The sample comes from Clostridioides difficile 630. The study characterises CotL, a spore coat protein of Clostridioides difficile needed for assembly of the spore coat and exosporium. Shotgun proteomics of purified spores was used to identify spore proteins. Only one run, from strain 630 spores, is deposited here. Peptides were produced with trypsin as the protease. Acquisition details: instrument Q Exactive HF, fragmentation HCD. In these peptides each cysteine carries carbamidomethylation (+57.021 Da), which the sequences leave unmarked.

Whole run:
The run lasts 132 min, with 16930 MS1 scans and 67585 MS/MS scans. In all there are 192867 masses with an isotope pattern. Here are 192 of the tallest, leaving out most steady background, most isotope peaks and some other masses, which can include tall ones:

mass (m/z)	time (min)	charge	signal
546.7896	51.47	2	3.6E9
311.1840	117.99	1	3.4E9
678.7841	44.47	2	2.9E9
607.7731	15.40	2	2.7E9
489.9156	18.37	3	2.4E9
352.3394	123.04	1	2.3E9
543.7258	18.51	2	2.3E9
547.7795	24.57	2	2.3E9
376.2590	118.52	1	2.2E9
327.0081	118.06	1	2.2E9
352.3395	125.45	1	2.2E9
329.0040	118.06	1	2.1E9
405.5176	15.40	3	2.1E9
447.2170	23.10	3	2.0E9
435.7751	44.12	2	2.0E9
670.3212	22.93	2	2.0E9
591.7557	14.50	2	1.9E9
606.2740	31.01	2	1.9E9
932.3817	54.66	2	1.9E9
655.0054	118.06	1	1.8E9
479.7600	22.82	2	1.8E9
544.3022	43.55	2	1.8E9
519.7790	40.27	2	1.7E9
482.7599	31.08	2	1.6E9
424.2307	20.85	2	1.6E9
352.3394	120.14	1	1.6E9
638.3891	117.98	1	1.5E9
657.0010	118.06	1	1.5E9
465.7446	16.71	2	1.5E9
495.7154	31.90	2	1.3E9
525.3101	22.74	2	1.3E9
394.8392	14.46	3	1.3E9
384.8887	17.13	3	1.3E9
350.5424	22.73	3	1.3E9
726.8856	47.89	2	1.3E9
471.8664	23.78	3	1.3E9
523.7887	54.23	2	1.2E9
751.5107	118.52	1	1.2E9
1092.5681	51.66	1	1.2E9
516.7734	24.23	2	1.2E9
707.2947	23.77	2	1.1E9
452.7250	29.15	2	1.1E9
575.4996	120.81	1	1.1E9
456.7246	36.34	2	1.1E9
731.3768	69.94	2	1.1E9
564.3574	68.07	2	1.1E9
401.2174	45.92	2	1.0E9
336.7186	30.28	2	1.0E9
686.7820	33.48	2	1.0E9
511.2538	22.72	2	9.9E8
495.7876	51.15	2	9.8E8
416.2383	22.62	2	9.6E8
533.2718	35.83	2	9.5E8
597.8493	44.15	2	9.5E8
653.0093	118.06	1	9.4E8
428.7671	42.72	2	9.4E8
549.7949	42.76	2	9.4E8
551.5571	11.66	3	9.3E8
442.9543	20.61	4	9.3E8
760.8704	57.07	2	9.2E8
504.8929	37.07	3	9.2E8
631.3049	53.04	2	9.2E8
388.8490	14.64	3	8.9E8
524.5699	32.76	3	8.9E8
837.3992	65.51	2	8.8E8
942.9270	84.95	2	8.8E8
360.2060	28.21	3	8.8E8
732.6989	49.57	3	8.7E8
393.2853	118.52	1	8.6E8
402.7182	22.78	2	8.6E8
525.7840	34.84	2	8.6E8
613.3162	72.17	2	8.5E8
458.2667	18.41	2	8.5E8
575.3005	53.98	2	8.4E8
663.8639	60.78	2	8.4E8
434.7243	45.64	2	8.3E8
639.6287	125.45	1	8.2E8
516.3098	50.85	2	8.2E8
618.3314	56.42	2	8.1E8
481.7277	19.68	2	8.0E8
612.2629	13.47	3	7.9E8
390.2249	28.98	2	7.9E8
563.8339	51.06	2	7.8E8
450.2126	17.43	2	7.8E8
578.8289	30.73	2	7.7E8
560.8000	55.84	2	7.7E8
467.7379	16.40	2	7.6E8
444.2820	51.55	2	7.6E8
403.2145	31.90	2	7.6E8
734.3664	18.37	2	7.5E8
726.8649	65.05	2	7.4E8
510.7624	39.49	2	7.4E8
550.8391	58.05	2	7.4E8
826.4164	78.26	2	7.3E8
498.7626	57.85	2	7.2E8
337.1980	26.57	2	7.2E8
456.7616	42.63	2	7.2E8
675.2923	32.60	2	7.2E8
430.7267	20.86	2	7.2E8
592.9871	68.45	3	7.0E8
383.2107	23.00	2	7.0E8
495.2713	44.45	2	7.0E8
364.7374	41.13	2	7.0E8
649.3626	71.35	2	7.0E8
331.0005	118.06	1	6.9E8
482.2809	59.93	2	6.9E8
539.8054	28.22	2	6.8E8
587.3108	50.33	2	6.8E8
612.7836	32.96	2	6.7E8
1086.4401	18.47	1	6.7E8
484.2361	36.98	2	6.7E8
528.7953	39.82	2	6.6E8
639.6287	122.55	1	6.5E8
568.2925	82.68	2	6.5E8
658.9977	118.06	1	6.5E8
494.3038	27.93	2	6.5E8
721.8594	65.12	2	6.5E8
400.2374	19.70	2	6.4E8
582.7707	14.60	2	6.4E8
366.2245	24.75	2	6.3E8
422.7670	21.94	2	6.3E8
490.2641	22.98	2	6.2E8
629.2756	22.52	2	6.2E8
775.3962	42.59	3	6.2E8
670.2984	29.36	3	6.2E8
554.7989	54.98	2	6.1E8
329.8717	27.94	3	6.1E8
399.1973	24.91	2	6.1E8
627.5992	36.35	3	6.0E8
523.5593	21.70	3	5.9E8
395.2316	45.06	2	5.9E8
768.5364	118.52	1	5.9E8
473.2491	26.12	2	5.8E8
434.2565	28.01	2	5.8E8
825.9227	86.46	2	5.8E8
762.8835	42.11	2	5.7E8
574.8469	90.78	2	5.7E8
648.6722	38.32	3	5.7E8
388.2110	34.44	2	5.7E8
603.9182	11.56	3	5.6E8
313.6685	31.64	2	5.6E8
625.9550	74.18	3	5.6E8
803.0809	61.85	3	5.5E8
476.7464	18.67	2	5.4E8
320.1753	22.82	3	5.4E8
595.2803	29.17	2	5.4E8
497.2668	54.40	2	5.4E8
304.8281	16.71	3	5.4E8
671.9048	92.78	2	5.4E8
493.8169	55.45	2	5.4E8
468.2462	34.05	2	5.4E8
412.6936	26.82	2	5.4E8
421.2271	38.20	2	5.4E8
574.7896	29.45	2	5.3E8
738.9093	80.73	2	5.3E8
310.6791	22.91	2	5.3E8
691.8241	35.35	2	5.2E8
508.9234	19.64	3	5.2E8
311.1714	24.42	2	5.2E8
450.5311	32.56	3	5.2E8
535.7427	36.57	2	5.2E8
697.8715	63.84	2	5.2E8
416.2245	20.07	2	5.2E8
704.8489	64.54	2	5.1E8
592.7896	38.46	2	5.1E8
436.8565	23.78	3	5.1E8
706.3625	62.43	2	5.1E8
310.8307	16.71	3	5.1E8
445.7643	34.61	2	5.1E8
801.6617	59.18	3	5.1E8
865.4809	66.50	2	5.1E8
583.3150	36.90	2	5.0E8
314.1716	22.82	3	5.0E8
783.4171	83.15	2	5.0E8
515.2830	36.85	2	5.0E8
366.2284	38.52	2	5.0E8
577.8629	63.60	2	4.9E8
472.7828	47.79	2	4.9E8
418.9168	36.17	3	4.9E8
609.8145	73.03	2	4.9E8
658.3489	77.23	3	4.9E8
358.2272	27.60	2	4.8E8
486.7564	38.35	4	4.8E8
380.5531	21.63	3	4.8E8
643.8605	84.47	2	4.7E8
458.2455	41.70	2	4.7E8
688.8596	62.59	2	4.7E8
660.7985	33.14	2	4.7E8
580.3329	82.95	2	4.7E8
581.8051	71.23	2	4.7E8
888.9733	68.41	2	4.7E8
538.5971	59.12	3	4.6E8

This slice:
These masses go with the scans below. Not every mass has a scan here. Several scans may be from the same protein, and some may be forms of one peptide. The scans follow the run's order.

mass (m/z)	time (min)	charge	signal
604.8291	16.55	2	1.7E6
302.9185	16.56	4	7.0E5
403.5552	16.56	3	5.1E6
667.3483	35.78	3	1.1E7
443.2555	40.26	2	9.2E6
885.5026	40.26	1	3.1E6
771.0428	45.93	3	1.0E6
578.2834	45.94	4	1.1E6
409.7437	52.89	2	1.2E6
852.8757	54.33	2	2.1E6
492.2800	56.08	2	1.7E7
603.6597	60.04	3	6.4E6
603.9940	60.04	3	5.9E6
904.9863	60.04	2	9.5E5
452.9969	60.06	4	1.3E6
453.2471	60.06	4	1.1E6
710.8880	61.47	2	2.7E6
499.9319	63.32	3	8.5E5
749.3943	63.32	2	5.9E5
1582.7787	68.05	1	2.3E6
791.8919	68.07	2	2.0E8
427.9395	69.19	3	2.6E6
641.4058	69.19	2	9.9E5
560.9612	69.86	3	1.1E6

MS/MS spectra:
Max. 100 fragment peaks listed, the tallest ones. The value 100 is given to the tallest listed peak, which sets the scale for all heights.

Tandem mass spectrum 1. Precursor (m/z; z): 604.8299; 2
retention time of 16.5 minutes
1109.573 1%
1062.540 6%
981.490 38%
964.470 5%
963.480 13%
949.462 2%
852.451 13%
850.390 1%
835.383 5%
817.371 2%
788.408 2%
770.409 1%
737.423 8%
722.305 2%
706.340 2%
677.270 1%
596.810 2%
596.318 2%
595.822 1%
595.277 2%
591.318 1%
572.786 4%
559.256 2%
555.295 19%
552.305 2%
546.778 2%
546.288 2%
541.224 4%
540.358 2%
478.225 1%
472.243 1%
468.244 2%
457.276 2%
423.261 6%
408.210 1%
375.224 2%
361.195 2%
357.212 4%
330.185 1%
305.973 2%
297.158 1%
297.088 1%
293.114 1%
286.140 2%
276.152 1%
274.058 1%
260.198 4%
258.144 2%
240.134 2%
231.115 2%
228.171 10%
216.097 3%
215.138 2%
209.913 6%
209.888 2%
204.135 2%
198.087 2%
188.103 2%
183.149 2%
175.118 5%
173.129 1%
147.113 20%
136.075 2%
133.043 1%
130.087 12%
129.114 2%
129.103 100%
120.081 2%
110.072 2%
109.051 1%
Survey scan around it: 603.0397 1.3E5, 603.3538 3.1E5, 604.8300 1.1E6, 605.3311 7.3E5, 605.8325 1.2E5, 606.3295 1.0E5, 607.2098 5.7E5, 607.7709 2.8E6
Peak assignments:
* 147.113 = y1 +K
* 260.198 = y2 +I
* 423.261 = y3 +Y
* 552.305 = y4 +E
* 737.423 = y6 +GK
* 852.451 = y7 +D
* 981.490 = y8 +E
* 1109.573 = y9 +K
* 555.295 = y9^2
* 228.171 = b2 +VK
* 357.212 = b3 +E
* 472.243 = b4 +D
* 949.462 = b8
* 1062.540 = b9 +I
* 129.103 = y1-H2O
* 130.087 = y1-NH3
* 963.480 = y8-H2O
* 964.470 = y8-NH3
* 546.288 = y9-H2O^2
* 546.778 = y9-NH3^2
* 595.822 = prec-H2O^2
* 596.318 = prec-NH3^2
* 240.134 = internal KE-H2O
* 258.144 = internal KE
* 293.114 = internal EY
* 136.075 = imm. Y
Peptide candidates:
#1 VKEDGKEYIK | confident, 99%

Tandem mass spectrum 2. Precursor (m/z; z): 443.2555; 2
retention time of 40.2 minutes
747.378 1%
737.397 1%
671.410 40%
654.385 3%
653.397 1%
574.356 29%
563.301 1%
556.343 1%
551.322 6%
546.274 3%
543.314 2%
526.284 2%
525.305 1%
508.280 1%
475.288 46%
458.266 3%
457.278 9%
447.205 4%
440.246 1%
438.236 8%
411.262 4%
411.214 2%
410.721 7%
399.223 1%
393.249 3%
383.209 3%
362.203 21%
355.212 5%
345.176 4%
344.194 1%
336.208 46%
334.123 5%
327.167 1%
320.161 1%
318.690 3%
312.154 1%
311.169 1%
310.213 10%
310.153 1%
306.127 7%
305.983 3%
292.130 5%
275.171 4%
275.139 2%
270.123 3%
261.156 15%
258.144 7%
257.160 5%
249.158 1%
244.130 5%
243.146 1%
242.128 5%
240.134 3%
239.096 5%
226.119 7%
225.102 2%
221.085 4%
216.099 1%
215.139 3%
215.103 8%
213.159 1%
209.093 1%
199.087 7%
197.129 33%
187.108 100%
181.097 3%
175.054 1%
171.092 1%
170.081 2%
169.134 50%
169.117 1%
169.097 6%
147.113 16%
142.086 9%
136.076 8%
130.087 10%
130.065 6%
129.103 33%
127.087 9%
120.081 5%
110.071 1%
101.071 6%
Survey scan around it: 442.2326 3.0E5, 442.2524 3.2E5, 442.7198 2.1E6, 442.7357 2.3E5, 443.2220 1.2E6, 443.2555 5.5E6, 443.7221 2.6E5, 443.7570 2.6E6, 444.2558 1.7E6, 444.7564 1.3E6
Peak assignments:
* 147.113 = y1 +K
* 261.156 = y2 +N
* 362.203 = y3 +T
* 475.288 = y4 +L
* 574.356 = y5 +V
* 671.410 = y6 +P
* 336.208 = y6^2
* 215.103 = b2 +DV
* 312.154 = b3 +P
* 129.103 = y1-H2O
* 130.087 = y1-NH3
* 243.146 = y2-H2O
* 244.130 = y2-NH3
* 344.194 = y3-H2O
* 345.176 = y3-NH3
* 457.278 = y4-H2O
* 458.266 = y4-NH3
* 556.343 = y5-H2O
* 653.397 = y6-H2O
* 654.385 = y6-NH3
* 187.108 = a2
* 169.134 = internal VP-CO
* 197.129 = internal VP
* 213.159 = internal VL
* 215.139 = internal LT
* 216.099 = internal TN
* 310.213 = internal PVL
* 411.262 = internal PVLT
* 525.305 = internal PVLTN
Peptide candidates:
#1 DVPVLTNK | confident, 99%

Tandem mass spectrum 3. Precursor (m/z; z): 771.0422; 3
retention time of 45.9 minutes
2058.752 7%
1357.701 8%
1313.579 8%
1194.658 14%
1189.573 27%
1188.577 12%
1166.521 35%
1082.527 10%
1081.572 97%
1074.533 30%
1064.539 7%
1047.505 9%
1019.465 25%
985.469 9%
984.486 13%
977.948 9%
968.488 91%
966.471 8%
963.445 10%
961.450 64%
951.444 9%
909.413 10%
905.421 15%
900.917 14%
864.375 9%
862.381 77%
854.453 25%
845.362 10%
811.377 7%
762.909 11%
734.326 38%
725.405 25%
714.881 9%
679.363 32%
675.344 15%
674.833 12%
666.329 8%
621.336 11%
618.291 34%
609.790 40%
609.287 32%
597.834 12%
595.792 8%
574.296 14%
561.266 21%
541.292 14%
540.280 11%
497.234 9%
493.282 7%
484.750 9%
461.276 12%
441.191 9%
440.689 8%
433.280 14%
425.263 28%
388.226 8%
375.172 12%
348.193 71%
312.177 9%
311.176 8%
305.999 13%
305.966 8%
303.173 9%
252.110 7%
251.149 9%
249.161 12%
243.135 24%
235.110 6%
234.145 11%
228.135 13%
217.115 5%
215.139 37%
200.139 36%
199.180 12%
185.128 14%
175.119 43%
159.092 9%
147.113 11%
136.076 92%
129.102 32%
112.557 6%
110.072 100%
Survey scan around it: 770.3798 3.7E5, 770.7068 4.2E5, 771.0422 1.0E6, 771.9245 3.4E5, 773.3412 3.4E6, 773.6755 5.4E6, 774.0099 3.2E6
Peak assignments:
* 175.119 = y1 +R
* 388.226 = y3 +NV
* 574.296 = y5 +GE
* 734.326 = y6 +C
* 862.381 = y7 +Q
* 961.450 = y8 +V
* 1074.533 = y9 +L
* 1188.577 = y10 +N
* 243.135 = b2 +EL
* 493.282 = b4 +LH
* 621.336 = b5 +Q
* 311.176 = b5^2
* 984.486 = b8 +AYE
* 561.266 = b9^2 +H
* 618.291 = b10^2 +N
* 674.833 = b11^2 +L
* 845.362 = y7-NH3
* 675.344 = b6-NH3
* 966.471 = b8-H2O
* 609.287 = b10-H2O^2
* 609.790 = b10-NH3^2
* 666.329 = b11-NH3^2
* 215.139 = a2
* 200.139 = internal NL-CO
* 228.135 = internal NL
* 251.149 = internal LH
* 252.110 = internal HN
* 110.072 = imm. H
* 136.076 = imm. Y
* 1189.573 = y10 M+1
Peptide candidates:
#1 ELLHQAYEHNLVQCGENVR isolated at M+2 | confident, 99%

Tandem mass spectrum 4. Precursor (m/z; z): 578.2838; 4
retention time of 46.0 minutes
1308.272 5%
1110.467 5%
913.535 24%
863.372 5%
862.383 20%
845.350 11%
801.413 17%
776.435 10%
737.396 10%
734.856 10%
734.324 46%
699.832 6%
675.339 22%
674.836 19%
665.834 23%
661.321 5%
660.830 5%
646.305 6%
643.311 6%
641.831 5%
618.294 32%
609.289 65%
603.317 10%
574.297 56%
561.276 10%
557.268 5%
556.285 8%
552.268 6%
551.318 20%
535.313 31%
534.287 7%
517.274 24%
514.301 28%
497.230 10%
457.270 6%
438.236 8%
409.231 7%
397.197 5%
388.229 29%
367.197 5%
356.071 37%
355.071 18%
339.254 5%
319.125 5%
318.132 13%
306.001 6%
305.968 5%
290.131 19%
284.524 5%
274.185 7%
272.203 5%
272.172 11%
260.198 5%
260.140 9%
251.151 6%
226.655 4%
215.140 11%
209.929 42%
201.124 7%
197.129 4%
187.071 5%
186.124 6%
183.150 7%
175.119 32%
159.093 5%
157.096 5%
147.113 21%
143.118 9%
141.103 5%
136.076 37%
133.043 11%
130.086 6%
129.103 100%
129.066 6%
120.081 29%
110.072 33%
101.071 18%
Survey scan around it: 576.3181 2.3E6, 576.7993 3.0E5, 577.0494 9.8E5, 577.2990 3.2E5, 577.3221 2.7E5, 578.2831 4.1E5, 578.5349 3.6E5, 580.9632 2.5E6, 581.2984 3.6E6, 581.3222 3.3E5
Peak assignments:
* 175.119 = y1 +R
* 274.185 = y2 +V
* 388.229 = y3 +N
* 517.274 = y4 +E
* 574.297 = y5 +G
* 734.324 = y6 +C
* 862.383 = y7 +Q
* 561.276 = b9^2
* 618.294 = b10^2 +N
* 674.836 = b11^2 +L
* 556.285 = y5-H2O
* 557.268 = y5-NH3
* 845.350 = y7-NH3
* 675.339 = b6-NH3
* 552.268 = b9-H2O^2
* 609.289 = b10-H2O^2
* 665.834 = b11-H2O^2
* 215.140 = a2
* 187.071 = internal GE
* 251.151 = internal LH
* 101.071 = imm. Q
* 110.072 = imm. H
* 133.043 = imm. C(cam)
* 136.076 = imm. Y
Peptide candidates:
#1 ELLHQAYEHNLVQCGENVR isolated at M+1 | confident, 99%

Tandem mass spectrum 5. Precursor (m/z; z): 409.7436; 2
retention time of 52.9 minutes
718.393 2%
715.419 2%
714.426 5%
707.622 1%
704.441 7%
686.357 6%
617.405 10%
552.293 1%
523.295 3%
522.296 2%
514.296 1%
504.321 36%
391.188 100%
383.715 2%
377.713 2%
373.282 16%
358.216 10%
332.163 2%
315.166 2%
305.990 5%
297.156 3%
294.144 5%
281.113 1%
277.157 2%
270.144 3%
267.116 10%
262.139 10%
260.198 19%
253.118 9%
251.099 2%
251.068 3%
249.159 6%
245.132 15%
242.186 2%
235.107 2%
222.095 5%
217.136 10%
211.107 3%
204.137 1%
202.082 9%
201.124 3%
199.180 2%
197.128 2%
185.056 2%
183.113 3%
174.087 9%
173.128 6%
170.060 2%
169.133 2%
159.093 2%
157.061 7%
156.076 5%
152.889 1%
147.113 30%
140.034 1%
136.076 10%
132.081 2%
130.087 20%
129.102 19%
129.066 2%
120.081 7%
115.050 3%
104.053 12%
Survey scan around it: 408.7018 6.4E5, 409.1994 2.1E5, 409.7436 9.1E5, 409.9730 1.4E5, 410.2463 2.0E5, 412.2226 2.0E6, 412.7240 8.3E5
Peak assignments:
* 147.113 = y1 +K
* 260.198 = y2 +L
* 373.282 = y3 +L
* 504.321 = y4 +M
* 617.405 = y5 +I
* 704.441 = y6 +S
* 202.082 = b2 +NS
* 315.166 = b3 +I
* 129.102 = y1-H2O
* 130.087 = y1-NH3
* 242.186 = y2-H2O
* 185.056 = b2-NH3
* 297.156 = b3-H2O
* 174.087 = a2
* 332.163 = internal SIM
* 358.216 = internal IML
* 104.053 = imm. M
Peptide candidates:
#1 NSIMLLK | probable, 95%

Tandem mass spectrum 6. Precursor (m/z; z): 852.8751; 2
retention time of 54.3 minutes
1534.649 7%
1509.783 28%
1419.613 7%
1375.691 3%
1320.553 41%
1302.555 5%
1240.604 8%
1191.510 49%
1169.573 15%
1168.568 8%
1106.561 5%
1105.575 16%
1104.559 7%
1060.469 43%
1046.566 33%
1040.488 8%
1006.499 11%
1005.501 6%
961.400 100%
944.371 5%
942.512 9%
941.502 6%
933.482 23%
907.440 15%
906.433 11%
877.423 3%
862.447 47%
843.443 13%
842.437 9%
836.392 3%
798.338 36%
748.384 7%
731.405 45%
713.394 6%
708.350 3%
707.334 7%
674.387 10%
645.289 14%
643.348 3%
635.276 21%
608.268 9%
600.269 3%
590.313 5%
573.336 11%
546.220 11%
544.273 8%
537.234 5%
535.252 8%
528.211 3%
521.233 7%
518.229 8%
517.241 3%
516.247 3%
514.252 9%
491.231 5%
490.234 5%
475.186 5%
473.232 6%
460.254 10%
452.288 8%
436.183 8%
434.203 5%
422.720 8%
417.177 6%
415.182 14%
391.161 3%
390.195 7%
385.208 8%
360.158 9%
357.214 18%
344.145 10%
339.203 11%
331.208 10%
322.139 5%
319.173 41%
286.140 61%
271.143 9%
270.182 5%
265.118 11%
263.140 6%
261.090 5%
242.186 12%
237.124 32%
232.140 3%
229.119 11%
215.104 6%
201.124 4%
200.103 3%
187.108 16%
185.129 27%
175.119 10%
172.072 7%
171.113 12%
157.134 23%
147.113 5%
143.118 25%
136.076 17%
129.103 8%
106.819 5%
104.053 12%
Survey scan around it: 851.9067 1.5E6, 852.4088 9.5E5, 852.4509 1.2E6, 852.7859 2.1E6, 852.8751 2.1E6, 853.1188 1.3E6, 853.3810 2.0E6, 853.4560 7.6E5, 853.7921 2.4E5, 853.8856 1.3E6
Peak assignments:
* 175.119 = y1 +R
* 319.173 = y3 +GS
* 434.203 = y4 +D
* 521.233 = y5 +S
* 635.276 = y6 +N
* 798.338 = y7 +Y
* 961.400 = y8 +Y
* 1060.469 = y9 +V
* 1191.510 = y10 +M
* 1320.553 = y11 +E
* 1419.613 = y12 +V
* 1534.649 = y13 +D
* 171.113 = b2 +VA
* 286.140 = b3 +D
* 385.208 = b4 +V
* 514.252 = b5 +E
* 645.289 = b6 +M
* 417.177 = y4-NH3
* 391.161 = y7-NH3^2
* 944.371 = y8-NH3
* 1302.555 = y11-H2O
* 143.118 = a2
* 357.214 = a4
* 187.108 = internal DV-CO
* 201.124 = internal VE-CO
* 215.104 = internal DV
* 229.119 = internal VE
* 261.090 = internal EM
* 263.140 = internal VY
* 344.145 = internal DVE
* 360.158 = internal VEM
* 415.182 = internal ADVE
* 475.186 = internal DVEM
* 528.211 = internal YYNS
* 104.053 = imm. M
* 136.076 = imm. Y
Peptide candidates:
#1 VADVEMVYYNSDGSR | probable, 90%

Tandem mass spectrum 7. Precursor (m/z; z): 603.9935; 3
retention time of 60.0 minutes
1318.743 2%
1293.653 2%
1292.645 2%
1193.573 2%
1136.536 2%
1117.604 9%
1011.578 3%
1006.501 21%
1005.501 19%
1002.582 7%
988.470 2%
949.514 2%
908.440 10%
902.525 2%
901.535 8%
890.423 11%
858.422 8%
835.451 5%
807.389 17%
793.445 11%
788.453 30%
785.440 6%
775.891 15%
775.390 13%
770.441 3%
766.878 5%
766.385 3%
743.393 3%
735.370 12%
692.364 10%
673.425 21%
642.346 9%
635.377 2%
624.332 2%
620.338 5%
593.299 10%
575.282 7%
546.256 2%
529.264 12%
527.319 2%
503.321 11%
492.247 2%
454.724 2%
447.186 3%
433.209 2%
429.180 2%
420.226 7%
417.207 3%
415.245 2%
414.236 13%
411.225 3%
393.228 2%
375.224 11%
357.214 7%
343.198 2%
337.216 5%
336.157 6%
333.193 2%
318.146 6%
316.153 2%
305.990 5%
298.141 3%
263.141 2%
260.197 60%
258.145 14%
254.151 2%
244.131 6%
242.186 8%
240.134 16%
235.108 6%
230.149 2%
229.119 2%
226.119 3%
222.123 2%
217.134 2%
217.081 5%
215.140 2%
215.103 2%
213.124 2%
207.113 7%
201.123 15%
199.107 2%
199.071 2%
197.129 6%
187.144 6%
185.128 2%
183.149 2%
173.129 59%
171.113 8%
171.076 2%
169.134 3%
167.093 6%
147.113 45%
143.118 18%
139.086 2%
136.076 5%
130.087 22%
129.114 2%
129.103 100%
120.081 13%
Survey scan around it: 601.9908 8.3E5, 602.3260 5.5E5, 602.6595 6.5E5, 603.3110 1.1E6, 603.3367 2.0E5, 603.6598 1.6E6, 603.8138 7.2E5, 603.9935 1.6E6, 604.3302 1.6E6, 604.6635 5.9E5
Peak assignments:
* 147.113 = y1 +K
* 260.197 = y2 +I
* 375.224 = y3 +D
* 503.321 = y4 +K
* 673.425 = y6 +GI
* 337.216 = y6^2
* 788.453 = y7 +D
* 901.535 = y8 +L
* 1002.582 = y9 +T
* 1117.604 = y10 +D
* 258.145 = b2 +KE
* 492.247 = b4 +SF
* 593.299 = b5 +T
* 692.364 = b6 +V
* 807.389 = b7 +D
* 908.440 = b8 +T
* 454.724 = b8^2
* 1136.536 = b10 +LD
* 1193.573 = b11 +G
* 775.390 = b14^2 +IKD
* 129.103 = y1-H2O
* 130.087 = y1-NH3
* 242.186 = y2-H2O
* 357.214 = y3-H2O
* 770.441 = y7-H2O
* 240.134 = b2-H2O
* 575.282 = b5-H2O
* 890.423 = b8-H2O
* 766.385 = b14-H2O^2
* 766.878 = b14-NH3^2
* 230.149 = a2
* 143.118 = internal GI-CO
* 171.113 = internal GI
* 173.129 = internal TV-CO
* 187.144 = internal TL-CO
* 197.129 = internal TL-H2O
* 199.071 = internal ES-H2O
* 201.123 = internal TV
* 207.113 = internal SF-CO
* 215.103 = internal VD
* 215.140 = internal TL
* 217.081 = internal ES
* 229.119 = internal LD
* 235.108 = internal SF
* 244.131 = internal KD
* 298.141 = internal TVD-H2O
* 316.153 = internal TVD
* 318.146 = internal SFT-H2O
* 336.157 = internal SFT
* 414.236 = internal DGIK
* 120.081 = imm. F
* 775.891 = b14^2 M+1
Peptide candidates:
#1 KESFTVDTLDGIKDIK isolated at M+1 | confident, 99%

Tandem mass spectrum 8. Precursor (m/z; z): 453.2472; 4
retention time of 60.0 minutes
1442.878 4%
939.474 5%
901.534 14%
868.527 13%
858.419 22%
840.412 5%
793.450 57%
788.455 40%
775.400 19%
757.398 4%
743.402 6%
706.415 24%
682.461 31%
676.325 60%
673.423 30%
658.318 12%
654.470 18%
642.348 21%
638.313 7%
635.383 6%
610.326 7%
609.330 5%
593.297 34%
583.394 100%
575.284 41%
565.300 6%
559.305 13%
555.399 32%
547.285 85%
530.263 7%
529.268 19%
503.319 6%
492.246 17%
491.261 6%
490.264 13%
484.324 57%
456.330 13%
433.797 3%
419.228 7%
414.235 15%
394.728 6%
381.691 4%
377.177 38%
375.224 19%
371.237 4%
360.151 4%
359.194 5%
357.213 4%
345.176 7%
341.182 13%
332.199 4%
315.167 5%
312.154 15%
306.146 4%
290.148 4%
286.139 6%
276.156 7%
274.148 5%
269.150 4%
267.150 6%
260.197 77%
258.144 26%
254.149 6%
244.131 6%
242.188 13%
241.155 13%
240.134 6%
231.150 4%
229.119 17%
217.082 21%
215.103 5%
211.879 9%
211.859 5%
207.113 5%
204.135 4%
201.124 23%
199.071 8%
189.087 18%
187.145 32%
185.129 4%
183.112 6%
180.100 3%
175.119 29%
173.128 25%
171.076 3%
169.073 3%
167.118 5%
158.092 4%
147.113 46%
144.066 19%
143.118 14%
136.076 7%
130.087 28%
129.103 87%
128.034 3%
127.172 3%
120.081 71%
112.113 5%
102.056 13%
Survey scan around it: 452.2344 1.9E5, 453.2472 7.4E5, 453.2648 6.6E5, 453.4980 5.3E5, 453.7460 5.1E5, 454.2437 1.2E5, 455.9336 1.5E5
Peak assignments:
* 147.113 = y1 +K
* 260.197 = y2 +I
* 375.224 = y3 +D
* 503.319 = y4 +K
* 673.423 = y6 +GI
* 788.455 = y7 +D
* 394.728 = y7^2
* 901.534 = y8 +L
* 559.305 = y10^2 +DT
* 258.144 = b2 +KE
* 345.176 = b3 +S
* 492.246 = b4 +F
* 593.297 = b5 +T
* 775.400 = b14^2
* 129.103 = y1-H2O
* 130.087 = y1-NH3
* 242.188 = y2-H2O
* 357.213 = y3-H2O
* 240.134 = b2-H2O
* 575.284 = b5-H2O
* 565.300 = a5
* 286.139 = internal LDG
* 414.235 = internal DGIK
* 102.056 = imm. E
* 120.081 = imm. F
Peptide candidates:
#1 KESFTVDTLDGIKDIK isolated at M+1 | confident, 99%

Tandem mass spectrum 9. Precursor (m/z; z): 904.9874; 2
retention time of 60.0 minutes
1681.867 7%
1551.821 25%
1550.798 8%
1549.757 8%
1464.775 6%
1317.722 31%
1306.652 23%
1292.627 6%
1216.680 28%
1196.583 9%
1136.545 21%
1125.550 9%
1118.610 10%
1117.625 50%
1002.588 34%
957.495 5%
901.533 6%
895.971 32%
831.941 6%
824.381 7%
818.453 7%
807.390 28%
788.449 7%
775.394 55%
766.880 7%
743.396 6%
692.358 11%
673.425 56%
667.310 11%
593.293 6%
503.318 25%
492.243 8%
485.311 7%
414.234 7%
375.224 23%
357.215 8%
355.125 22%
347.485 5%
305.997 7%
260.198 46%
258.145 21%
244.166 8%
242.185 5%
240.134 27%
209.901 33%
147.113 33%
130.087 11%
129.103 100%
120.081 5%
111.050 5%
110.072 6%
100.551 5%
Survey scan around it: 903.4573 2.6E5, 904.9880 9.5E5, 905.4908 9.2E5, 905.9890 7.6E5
Peak assignments:
* 147.113 = y1 +K
* 260.198 = y2 +I
* 375.224 = y3 +D
* 503.318 = y4 +K
* 673.425 = y6 +GI
* 788.449 = y7 +D
* 901.533 = y8 +L
* 1002.588 = y9 +T
* 1117.625 = y10 +D
* 1216.680 = y11 +V
* 1317.722 = y12 +T
* 1464.775 = y13 +F
* 1551.821 = y14 +S
* 258.145 = b2 +KE
* 492.243 = b4 +SF
* 593.293 = b5 +T
* 692.358 = b6 +V
* 807.390 = b7 +D
* 1136.545 = b10 +TLD
* 1306.652 = b12 +GI
* 1549.757 = b14 +KD
* 775.394 = b14^2
* 831.941 = b15^2 +I
* 129.103 = y1-H2O
* 130.087 = y1-NH3
* 242.185 = y2-H2O
* 357.215 = y3-H2O
* 485.311 = y4-H2O
* 240.134 = b2-H2O
* 766.880 = b14-NH3^2
* 895.971 = prec-H2O^2
* 414.234 = internal DGIK
* 120.081 = imm. F
Peptide candidates:
#1 KESFTVDTLDGIKDIK | confident, 99%

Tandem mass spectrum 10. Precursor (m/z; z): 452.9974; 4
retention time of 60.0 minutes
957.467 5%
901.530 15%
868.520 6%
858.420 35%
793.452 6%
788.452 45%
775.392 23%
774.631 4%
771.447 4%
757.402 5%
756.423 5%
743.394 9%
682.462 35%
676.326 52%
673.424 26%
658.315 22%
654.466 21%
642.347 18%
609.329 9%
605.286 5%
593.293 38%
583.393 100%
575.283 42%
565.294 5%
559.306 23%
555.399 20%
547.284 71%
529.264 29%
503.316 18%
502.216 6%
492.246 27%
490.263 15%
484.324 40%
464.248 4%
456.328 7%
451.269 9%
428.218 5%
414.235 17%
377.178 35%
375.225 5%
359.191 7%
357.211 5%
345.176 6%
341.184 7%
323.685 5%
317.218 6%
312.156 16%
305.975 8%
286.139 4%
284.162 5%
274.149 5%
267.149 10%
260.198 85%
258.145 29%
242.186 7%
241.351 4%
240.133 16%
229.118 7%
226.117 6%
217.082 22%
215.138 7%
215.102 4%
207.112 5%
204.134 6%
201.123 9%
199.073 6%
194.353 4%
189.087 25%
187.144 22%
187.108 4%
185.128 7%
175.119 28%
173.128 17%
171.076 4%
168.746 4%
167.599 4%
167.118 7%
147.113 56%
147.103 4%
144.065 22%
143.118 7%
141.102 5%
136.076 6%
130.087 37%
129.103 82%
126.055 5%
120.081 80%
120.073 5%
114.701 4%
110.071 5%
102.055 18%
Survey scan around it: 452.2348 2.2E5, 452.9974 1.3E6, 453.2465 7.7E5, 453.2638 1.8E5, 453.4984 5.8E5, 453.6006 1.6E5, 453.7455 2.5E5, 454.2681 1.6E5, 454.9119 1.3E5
Same neutral mass as scan 9, at another charge and at about the same time. Recurring here: that scan's b14^2, y1, y2, y3, y4, y6, y7 and y8.
Peak assignments:
* 147.113 = y1 +K
* 260.198 = y2 +I
* 375.225 = y3 +D
* 503.316 = y4 +K
* 673.424 = y6 +GI
* 788.452 = y7 +D
* 901.530 = y8 +L
* 451.269 = y8^2
* 559.306 = y10^2 +DT
* 258.145 = b2 +KE
* 345.176 = b3 +S
* 492.246 = b4 +F
* 593.293 = b5 +T
* 775.392 = b14^2
* 129.103 = y1-H2O
* 130.087 = y1-NH3
* 242.186 = y2-H2O
* 357.211 = y3-H2O
* 240.133 = b2-H2O
* 575.283 = b5-H2O
* 464.248 = a4
* 286.139 = internal LDG
* 414.235 = internal DGIK
* 102.055 = imm. E
* 120.081 = imm. F
Peptide candidates:
#1 KESFTVDTLDGIKDIK | confident, 99%

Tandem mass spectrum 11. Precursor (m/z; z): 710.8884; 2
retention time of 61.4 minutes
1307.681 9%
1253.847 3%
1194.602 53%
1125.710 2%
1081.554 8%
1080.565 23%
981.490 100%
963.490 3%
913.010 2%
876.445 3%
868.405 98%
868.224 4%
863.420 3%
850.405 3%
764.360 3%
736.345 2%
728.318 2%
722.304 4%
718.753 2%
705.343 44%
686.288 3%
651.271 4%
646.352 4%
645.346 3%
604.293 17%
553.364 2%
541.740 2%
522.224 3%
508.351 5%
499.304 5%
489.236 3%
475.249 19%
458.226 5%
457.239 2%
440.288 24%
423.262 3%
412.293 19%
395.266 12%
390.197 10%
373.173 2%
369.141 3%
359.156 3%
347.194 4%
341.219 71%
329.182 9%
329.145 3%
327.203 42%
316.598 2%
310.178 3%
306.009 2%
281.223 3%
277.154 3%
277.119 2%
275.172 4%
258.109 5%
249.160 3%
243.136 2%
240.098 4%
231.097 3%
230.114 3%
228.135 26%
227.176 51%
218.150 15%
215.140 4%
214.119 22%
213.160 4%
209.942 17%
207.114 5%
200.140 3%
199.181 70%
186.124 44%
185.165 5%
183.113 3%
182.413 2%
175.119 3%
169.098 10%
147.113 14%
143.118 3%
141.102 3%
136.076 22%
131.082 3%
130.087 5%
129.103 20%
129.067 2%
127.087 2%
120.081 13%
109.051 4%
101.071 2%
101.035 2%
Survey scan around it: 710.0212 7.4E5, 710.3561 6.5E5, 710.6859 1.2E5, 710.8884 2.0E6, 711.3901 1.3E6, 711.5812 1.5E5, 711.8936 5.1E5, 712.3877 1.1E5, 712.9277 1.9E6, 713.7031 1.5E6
Peak assignments:
* 147.113 = y1 +K
* 218.150 = y2 +A
* 347.194 = y3 +E
* 475.249 = y4 +Q
* 604.293 = y5 +E
* 705.343 = y6 +T
* 868.405 = y7 +Y
* 981.490 = y8 +L
* 1080.565 = y9 +V
* 1194.602 = y10 +N
* 1307.681 = y11 +L
* 227.176 = b2 +IL
* 341.219 = b3 +N
* 440.288 = b4 +V
* 553.364 = b5 +L
* 129.103 = y1-H2O
* 130.087 = y1-NH3
* 200.140 = y2-H2O
* 329.182 = y3-H2O
* 457.239 = y4-H2O
* 458.226 = y4-NH3
* 963.490 = y8-H2O
* 645.346 = y11-H2O^2
* 423.262 = b4-NH3
* 199.181 = a2
* 412.293 = a4
* 185.165 = internal VL-CO
* 186.124 = internal NV-CO
* 213.160 = internal VL
* 214.119 = internal NV
* 228.135 = internal LN
* 230.114 = internal EQ-CO
* 231.097 = internal TE
* 240.098 = internal EQ-H2O
* 249.160 = internal LY-CO
* 258.109 = internal EQ
* 277.154 = internal LY
* 327.203 = internal LNV
* 329.145 = internal QEA
* 359.156 = internal TEQ
* 522.224 = internal YTEQ
* 101.071 = imm. Q
* 136.076 = imm. Y
Peptide candidates:
#1 ILNVLYTEQEAK | confident, 99%

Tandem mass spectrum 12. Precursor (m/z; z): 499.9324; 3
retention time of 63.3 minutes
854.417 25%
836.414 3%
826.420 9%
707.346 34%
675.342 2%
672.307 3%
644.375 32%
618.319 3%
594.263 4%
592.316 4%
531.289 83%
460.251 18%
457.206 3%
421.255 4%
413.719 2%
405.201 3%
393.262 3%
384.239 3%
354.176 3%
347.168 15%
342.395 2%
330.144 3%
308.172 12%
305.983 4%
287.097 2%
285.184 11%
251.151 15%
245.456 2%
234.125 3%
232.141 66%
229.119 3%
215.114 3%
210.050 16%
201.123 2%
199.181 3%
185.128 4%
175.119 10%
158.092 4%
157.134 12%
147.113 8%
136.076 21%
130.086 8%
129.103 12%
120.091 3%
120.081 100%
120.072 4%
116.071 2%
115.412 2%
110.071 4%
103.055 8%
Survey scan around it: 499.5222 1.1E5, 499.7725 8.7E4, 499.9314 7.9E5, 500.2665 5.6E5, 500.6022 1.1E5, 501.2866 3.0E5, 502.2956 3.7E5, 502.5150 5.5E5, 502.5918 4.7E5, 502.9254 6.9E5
Peak assignments:
* 175.119 = y1 +R
* 232.141 = y2 +G
* 347.168 = y3 +D
* 460.251 = y4 +I
* 531.289 = y5 +A
* 644.375 = y6 +I
* 251.151 = b2 +LH
* 308.172 = b3 +G
* 421.255 = b4 +I
* 592.316 = b6 +GN
* 707.346 = b7 +D
* 354.176 = b7^2
* 854.417 = b8 +F
* 158.092 = y1-NH3
* 215.114 = y2-NH3
* 330.144 = y3-NH3
* 836.414 = b8-H2O
* 393.262 = a4
* 826.420 = a8
* 157.134 = internal IA-CO
* 185.128 = internal IA
* 201.123 = internal ID-CO
* 229.119 = internal ID
* 287.097 = internal GND
* 110.071 = imm. H
* 120.081 = imm. F
Peptide candidates:
#1 LHGIGNDFIAIDGR | confident, 99%

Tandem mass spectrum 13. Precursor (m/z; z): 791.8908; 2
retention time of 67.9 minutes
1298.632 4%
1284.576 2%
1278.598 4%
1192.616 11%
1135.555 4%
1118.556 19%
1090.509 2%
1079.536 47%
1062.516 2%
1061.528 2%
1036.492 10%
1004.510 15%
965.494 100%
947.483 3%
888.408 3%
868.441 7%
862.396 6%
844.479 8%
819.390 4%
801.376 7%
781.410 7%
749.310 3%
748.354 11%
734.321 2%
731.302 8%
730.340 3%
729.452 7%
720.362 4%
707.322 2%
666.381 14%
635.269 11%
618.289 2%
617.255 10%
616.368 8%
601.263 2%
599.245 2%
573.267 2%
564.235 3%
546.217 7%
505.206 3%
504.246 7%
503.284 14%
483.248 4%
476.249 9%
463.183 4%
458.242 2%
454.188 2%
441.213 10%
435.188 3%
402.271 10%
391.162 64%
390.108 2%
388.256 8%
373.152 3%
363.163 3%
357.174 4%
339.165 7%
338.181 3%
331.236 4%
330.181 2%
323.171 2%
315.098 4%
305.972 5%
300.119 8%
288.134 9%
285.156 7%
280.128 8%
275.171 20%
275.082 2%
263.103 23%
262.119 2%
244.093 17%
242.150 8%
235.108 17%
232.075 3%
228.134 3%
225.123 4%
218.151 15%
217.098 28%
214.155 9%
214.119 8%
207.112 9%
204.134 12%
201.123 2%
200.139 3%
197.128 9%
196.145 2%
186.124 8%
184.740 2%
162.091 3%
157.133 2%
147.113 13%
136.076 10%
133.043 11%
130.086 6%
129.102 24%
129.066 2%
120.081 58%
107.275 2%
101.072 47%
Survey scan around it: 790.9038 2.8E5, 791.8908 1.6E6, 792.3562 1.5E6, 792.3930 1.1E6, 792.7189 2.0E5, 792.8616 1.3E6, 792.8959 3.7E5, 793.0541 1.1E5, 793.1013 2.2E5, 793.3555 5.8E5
Peak assignments:
* 147.113 = y1 +K
* 218.151 = y2 +A
* 331.236 = y3 +L
* 402.271 = y4 +A
* 666.381 = y6 +YT
* 781.410 = y7 +D
* 868.441 = y8 +S
* 965.494 = y9 +P
* 483.248 = y9^2
* 1079.536 = y10 +N
* 1192.616 = y11 +I
* 263.103 = b2 +FD
* 391.162 = b3 +Q
* 504.246 = b4 +I
* 618.289 = b5 +N
* 129.102 = y1-H2O
* 130.086 = y1-NH3
* 200.139 = y2-H2O
* 201.123 = y2-NH3
* 947.483 = y9-H2O
* 1061.528 = y10-H2O
* 1062.516 = y10-NH3
* 373.152 = b3-H2O
* 601.263 = b5-NH3
* 235.108 = a2
* 363.163 = a3
* 476.249 = a4
* 214.155 = internal QI-CO
* 228.134 = internal IN
* 242.150 = internal QI
* 244.093 = internal DQ
* 300.119 = internal PSD
* 357.174 = internal DQI
* 463.183 = internal PSDY
* 564.235 = internal PSDYT
* 635.269 = internal PSDYTA
* 101.072 = imm. Q
* 120.081 = imm. F
* 136.076 = imm. Y
Peptide candidates:
#1 FDQINPSDYTALAK | confident, 99%

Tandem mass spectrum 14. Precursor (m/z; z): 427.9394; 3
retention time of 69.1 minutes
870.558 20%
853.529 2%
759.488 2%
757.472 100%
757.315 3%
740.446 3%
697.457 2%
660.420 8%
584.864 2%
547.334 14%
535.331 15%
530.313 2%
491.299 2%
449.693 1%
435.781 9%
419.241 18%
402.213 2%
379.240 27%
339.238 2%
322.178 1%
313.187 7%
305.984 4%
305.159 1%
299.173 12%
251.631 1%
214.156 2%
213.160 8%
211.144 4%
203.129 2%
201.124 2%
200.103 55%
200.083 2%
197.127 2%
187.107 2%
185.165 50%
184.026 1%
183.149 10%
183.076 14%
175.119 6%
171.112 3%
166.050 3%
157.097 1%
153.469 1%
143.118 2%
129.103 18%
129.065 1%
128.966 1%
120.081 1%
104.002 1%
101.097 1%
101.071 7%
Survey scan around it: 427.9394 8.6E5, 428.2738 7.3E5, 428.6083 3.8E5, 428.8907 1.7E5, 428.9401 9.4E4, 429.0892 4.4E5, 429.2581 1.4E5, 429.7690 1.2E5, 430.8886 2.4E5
Peak assignments:
* 175.119 = y1 +R
* 419.241 = y3 +PF
* 547.334 = y4 +K
* 660.420 = y5 +I
* 757.472 = y6 +P
* 379.240 = y6^2
* 870.558 = y7 +L
* 435.781 = y7^2
* 535.331 = y9^2 +AQ
* 584.864 = y10^2 +V
* 213.160 = b2 +LV
* 305.159 = y2-NH3
* 402.213 = y3-NH3
* 530.313 = y4-NH3
* 740.446 = y6-NH3
* 853.529 = y7-NH3
* 491.299 = y8-NH3^2
* 185.165 = a2
* 143.118 = internal VA-CO
* 171.112 = internal VA
* 183.149 = internal LP-CO
* 200.103 = internal AQ
* 211.144 = internal LP
* 299.173 = internal VAQ
* 313.187 = internal AQL
* 339.238 = internal PIK
* 101.071 = imm. Q
* 120.081 = imm. F
Peptide candidates:
#1 LVAQLPIKPFR | confident, 99%

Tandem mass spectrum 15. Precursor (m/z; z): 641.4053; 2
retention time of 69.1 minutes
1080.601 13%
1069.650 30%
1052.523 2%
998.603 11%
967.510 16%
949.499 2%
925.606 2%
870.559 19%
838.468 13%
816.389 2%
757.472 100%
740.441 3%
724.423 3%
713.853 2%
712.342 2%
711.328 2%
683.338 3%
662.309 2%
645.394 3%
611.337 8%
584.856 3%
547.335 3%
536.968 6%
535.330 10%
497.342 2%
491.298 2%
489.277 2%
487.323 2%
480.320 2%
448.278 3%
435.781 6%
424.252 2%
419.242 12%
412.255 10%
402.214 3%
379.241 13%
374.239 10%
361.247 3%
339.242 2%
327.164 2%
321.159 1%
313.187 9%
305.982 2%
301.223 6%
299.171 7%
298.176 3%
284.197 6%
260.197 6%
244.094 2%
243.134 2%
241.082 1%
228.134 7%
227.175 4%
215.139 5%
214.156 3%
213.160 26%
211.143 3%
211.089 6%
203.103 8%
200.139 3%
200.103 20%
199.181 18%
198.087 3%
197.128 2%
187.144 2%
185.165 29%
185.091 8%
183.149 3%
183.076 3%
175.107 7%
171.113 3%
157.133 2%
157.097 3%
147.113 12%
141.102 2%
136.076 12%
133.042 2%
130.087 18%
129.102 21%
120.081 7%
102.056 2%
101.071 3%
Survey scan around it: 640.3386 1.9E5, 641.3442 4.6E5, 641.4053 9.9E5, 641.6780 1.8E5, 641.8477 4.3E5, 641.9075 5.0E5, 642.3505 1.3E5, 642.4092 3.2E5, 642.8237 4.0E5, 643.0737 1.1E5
The same neutral mass as scan 14, in a different charge state and at about the same time. Shared peaks include scan 14's y3, y4, y6, y6^2, y7, y7^2, y9^2 and y10^2.
Peak assignments:
* 419.242 = y3 +PFR
* 547.335 = y4 +K
* 757.472 = y6 +PI
* 379.241 = y6^2
* 870.559 = y7 +L
* 435.781 = y7^2
* 998.603 = y8 +Q
* 1069.650 = y9 +A
* 535.330 = y9^2
* 584.856 = y10^2 +V
* 213.160 = b2 +LV
* 284.197 = b3 +A
* 412.255 = b4 +Q
* 402.214 = y3-NH3
* 740.441 = y6-NH3
* 491.298 = y8-NH3^2
* 185.165 = a2
* 171.113 = internal VA
* 183.149 = internal LP-CO
* 200.103 = internal AQ
* 211.143 = internal LP
* 299.171 = internal VAQ
* 313.187 = internal AQL
* 339.242 = internal PIK
* 101.071 = imm. Q
* 120.081 = imm. F
Peptide candidates:
#1 LVAQLPIKPFR | confident, 99%
Looks chimeric with: TTLENLYSTLK [z=2] - y1 147.113, b2 203.103, y2 260.197, y3 361.247, y4 448.278, y5 611.337, y6 724.423, y7 838.468, y8 967.510

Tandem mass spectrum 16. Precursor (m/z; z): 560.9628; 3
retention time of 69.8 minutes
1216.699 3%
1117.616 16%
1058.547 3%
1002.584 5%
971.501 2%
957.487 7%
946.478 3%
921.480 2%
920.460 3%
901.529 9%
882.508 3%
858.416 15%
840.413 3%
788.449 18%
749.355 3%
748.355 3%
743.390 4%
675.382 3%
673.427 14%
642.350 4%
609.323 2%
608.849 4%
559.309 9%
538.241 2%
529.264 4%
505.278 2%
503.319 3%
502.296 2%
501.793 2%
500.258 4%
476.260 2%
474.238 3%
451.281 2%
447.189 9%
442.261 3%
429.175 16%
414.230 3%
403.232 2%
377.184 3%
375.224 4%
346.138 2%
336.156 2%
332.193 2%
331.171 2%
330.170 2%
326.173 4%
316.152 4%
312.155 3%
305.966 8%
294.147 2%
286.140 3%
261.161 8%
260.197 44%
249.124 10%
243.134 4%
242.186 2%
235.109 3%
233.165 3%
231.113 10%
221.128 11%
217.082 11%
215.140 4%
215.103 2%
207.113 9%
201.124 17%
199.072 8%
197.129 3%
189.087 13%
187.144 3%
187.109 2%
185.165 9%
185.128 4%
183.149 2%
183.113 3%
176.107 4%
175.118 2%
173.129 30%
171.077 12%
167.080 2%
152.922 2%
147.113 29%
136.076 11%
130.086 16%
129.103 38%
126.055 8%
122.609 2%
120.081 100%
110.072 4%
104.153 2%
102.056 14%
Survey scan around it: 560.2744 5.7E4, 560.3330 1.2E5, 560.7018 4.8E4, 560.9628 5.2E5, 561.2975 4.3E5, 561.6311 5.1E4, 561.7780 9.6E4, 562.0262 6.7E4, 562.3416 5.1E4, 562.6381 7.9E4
Compared with scan 9, the neutral mass is about 128.09 Da lighter. The peaks in common include that scan's y2, y3, y4, y6, y7, y8, y9 and y10.
Peak assignments:
* 147.113 = y1 +K
* 260.197 = y2 +I
* 375.224 = y3 +D
* 503.319 = y4 +K
* 673.427 = y6 +GI
* 788.449 = y7 +D
* 901.529 = y8 +L
* 1002.584 = y9 +T
* 501.793 = y9^2
* 1117.616 = y10 +D
* 559.309 = y10^2
* 608.849 = y11^2 +V
* 217.082 = b2 +ES
* 129.103 = y1-H2O
* 130.086 = y1-NH3
* 242.186 = y2-H2O
* 442.261 = y8-H2O^2
* 199.072 = b2-H2O
* 346.138 = b3-H2O
* 447.189 = b4-H2O
* 102.056 = a1
* 189.087 = a2
* 336.156 = a3
* 173.129 = internal TV-CO
* 183.113 = internal TV-H2O
* 187.109 = internal VD-CO
* 187.144 = internal TL-CO
* 197.129 = internal TL-H2O
* 201.124 = internal TV
* 207.113 = internal SF-CO
* 215.103 = internal VD
* 215.140 = internal TL
* 221.128 = internal FT-CO
* 231.113 = internal FT-H2O
* 235.109 = internal SF
* 249.124 = internal FT
* 286.140 = internal LDG
* 316.152 = internal TVD
* 120.081 = imm. F
* 502.296 = y9^2 M+1
Peptide candidates:
#1 ESFTVDTLDGIKDIK | confident, 99%

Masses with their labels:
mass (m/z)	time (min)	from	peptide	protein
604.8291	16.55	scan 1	VKEDGKEYIK	Iron-sulfur protein (Q18BY8)
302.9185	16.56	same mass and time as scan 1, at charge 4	VKEDGKEYIK	Iron-sulfur protein (Q18BY8)
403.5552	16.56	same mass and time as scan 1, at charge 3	VKEDGKEYIK	Iron-sulfur protein (Q18BY8)
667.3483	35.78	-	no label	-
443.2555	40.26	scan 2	DVPVLTNK	dapF
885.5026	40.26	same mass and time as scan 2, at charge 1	DVPVLTNK	dapF
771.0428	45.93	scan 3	ELLHQAYEHNLVQCGENVR isolated at M+2	Iron-sulfur protein (Q18BY8)
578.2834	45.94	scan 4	ELLHQAYEHNLVQCGENVR isolated at M+1	Iron-sulfur protein (Q18BY8)
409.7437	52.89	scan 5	NSIMLLK	Iron-sulfur protein (Q18BY8)
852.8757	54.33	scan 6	VADVEMVYYNSDGSR	dapF
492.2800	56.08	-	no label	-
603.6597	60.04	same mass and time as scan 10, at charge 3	KESFTVDTLDGIKDIK	dapF
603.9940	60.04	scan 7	KESFTVDTLDGIKDIK isolated at M+1	dapF
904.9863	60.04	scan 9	KESFTVDTLDGIKDIK	dapF
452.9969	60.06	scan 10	KESFTVDTLDGIKDIK	dapF
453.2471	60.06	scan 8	KESFTVDTLDGIKDIK isolated at M+1	dapF
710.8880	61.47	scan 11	ILNVLYTEQEAK	Iron-sulfur protein (Q18BY8)
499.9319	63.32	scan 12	LHGIGNDFIAIDGR	dapF
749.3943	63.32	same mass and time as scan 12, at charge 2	LHGIGNDFIAIDGR	dapF
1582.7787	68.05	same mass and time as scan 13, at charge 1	FDQINPSDYTALAK	dapF
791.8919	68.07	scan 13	FDQINPSDYTALAK	dapF
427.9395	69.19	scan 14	LVAQLPIKPFR	Iron-sulfur protein (Q18BY8)
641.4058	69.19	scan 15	LVAQLPIKPFR	Iron-sulfur protein (Q18BY8)
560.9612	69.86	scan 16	ESFTVDTLDGIKDIK	dapF

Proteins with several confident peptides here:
- Scans 1, 3, 4, 5, 11, 14 and 15: 5 peptides of Iron-sulfur protein (CD630_14680, Q18BY8). These scans cover residues 36-58, 234-252, 313-322 and 341-347 of its 424 residues.
- Scans 2, 6, 7, 8, 9, 10, 12, 13 and 16: 6 peptides of Diaminopimelate epimerase (dapF, Q182T1). These scans cover residues 6-33, 55-69, 92-107 and 131-138 of its 276 residues.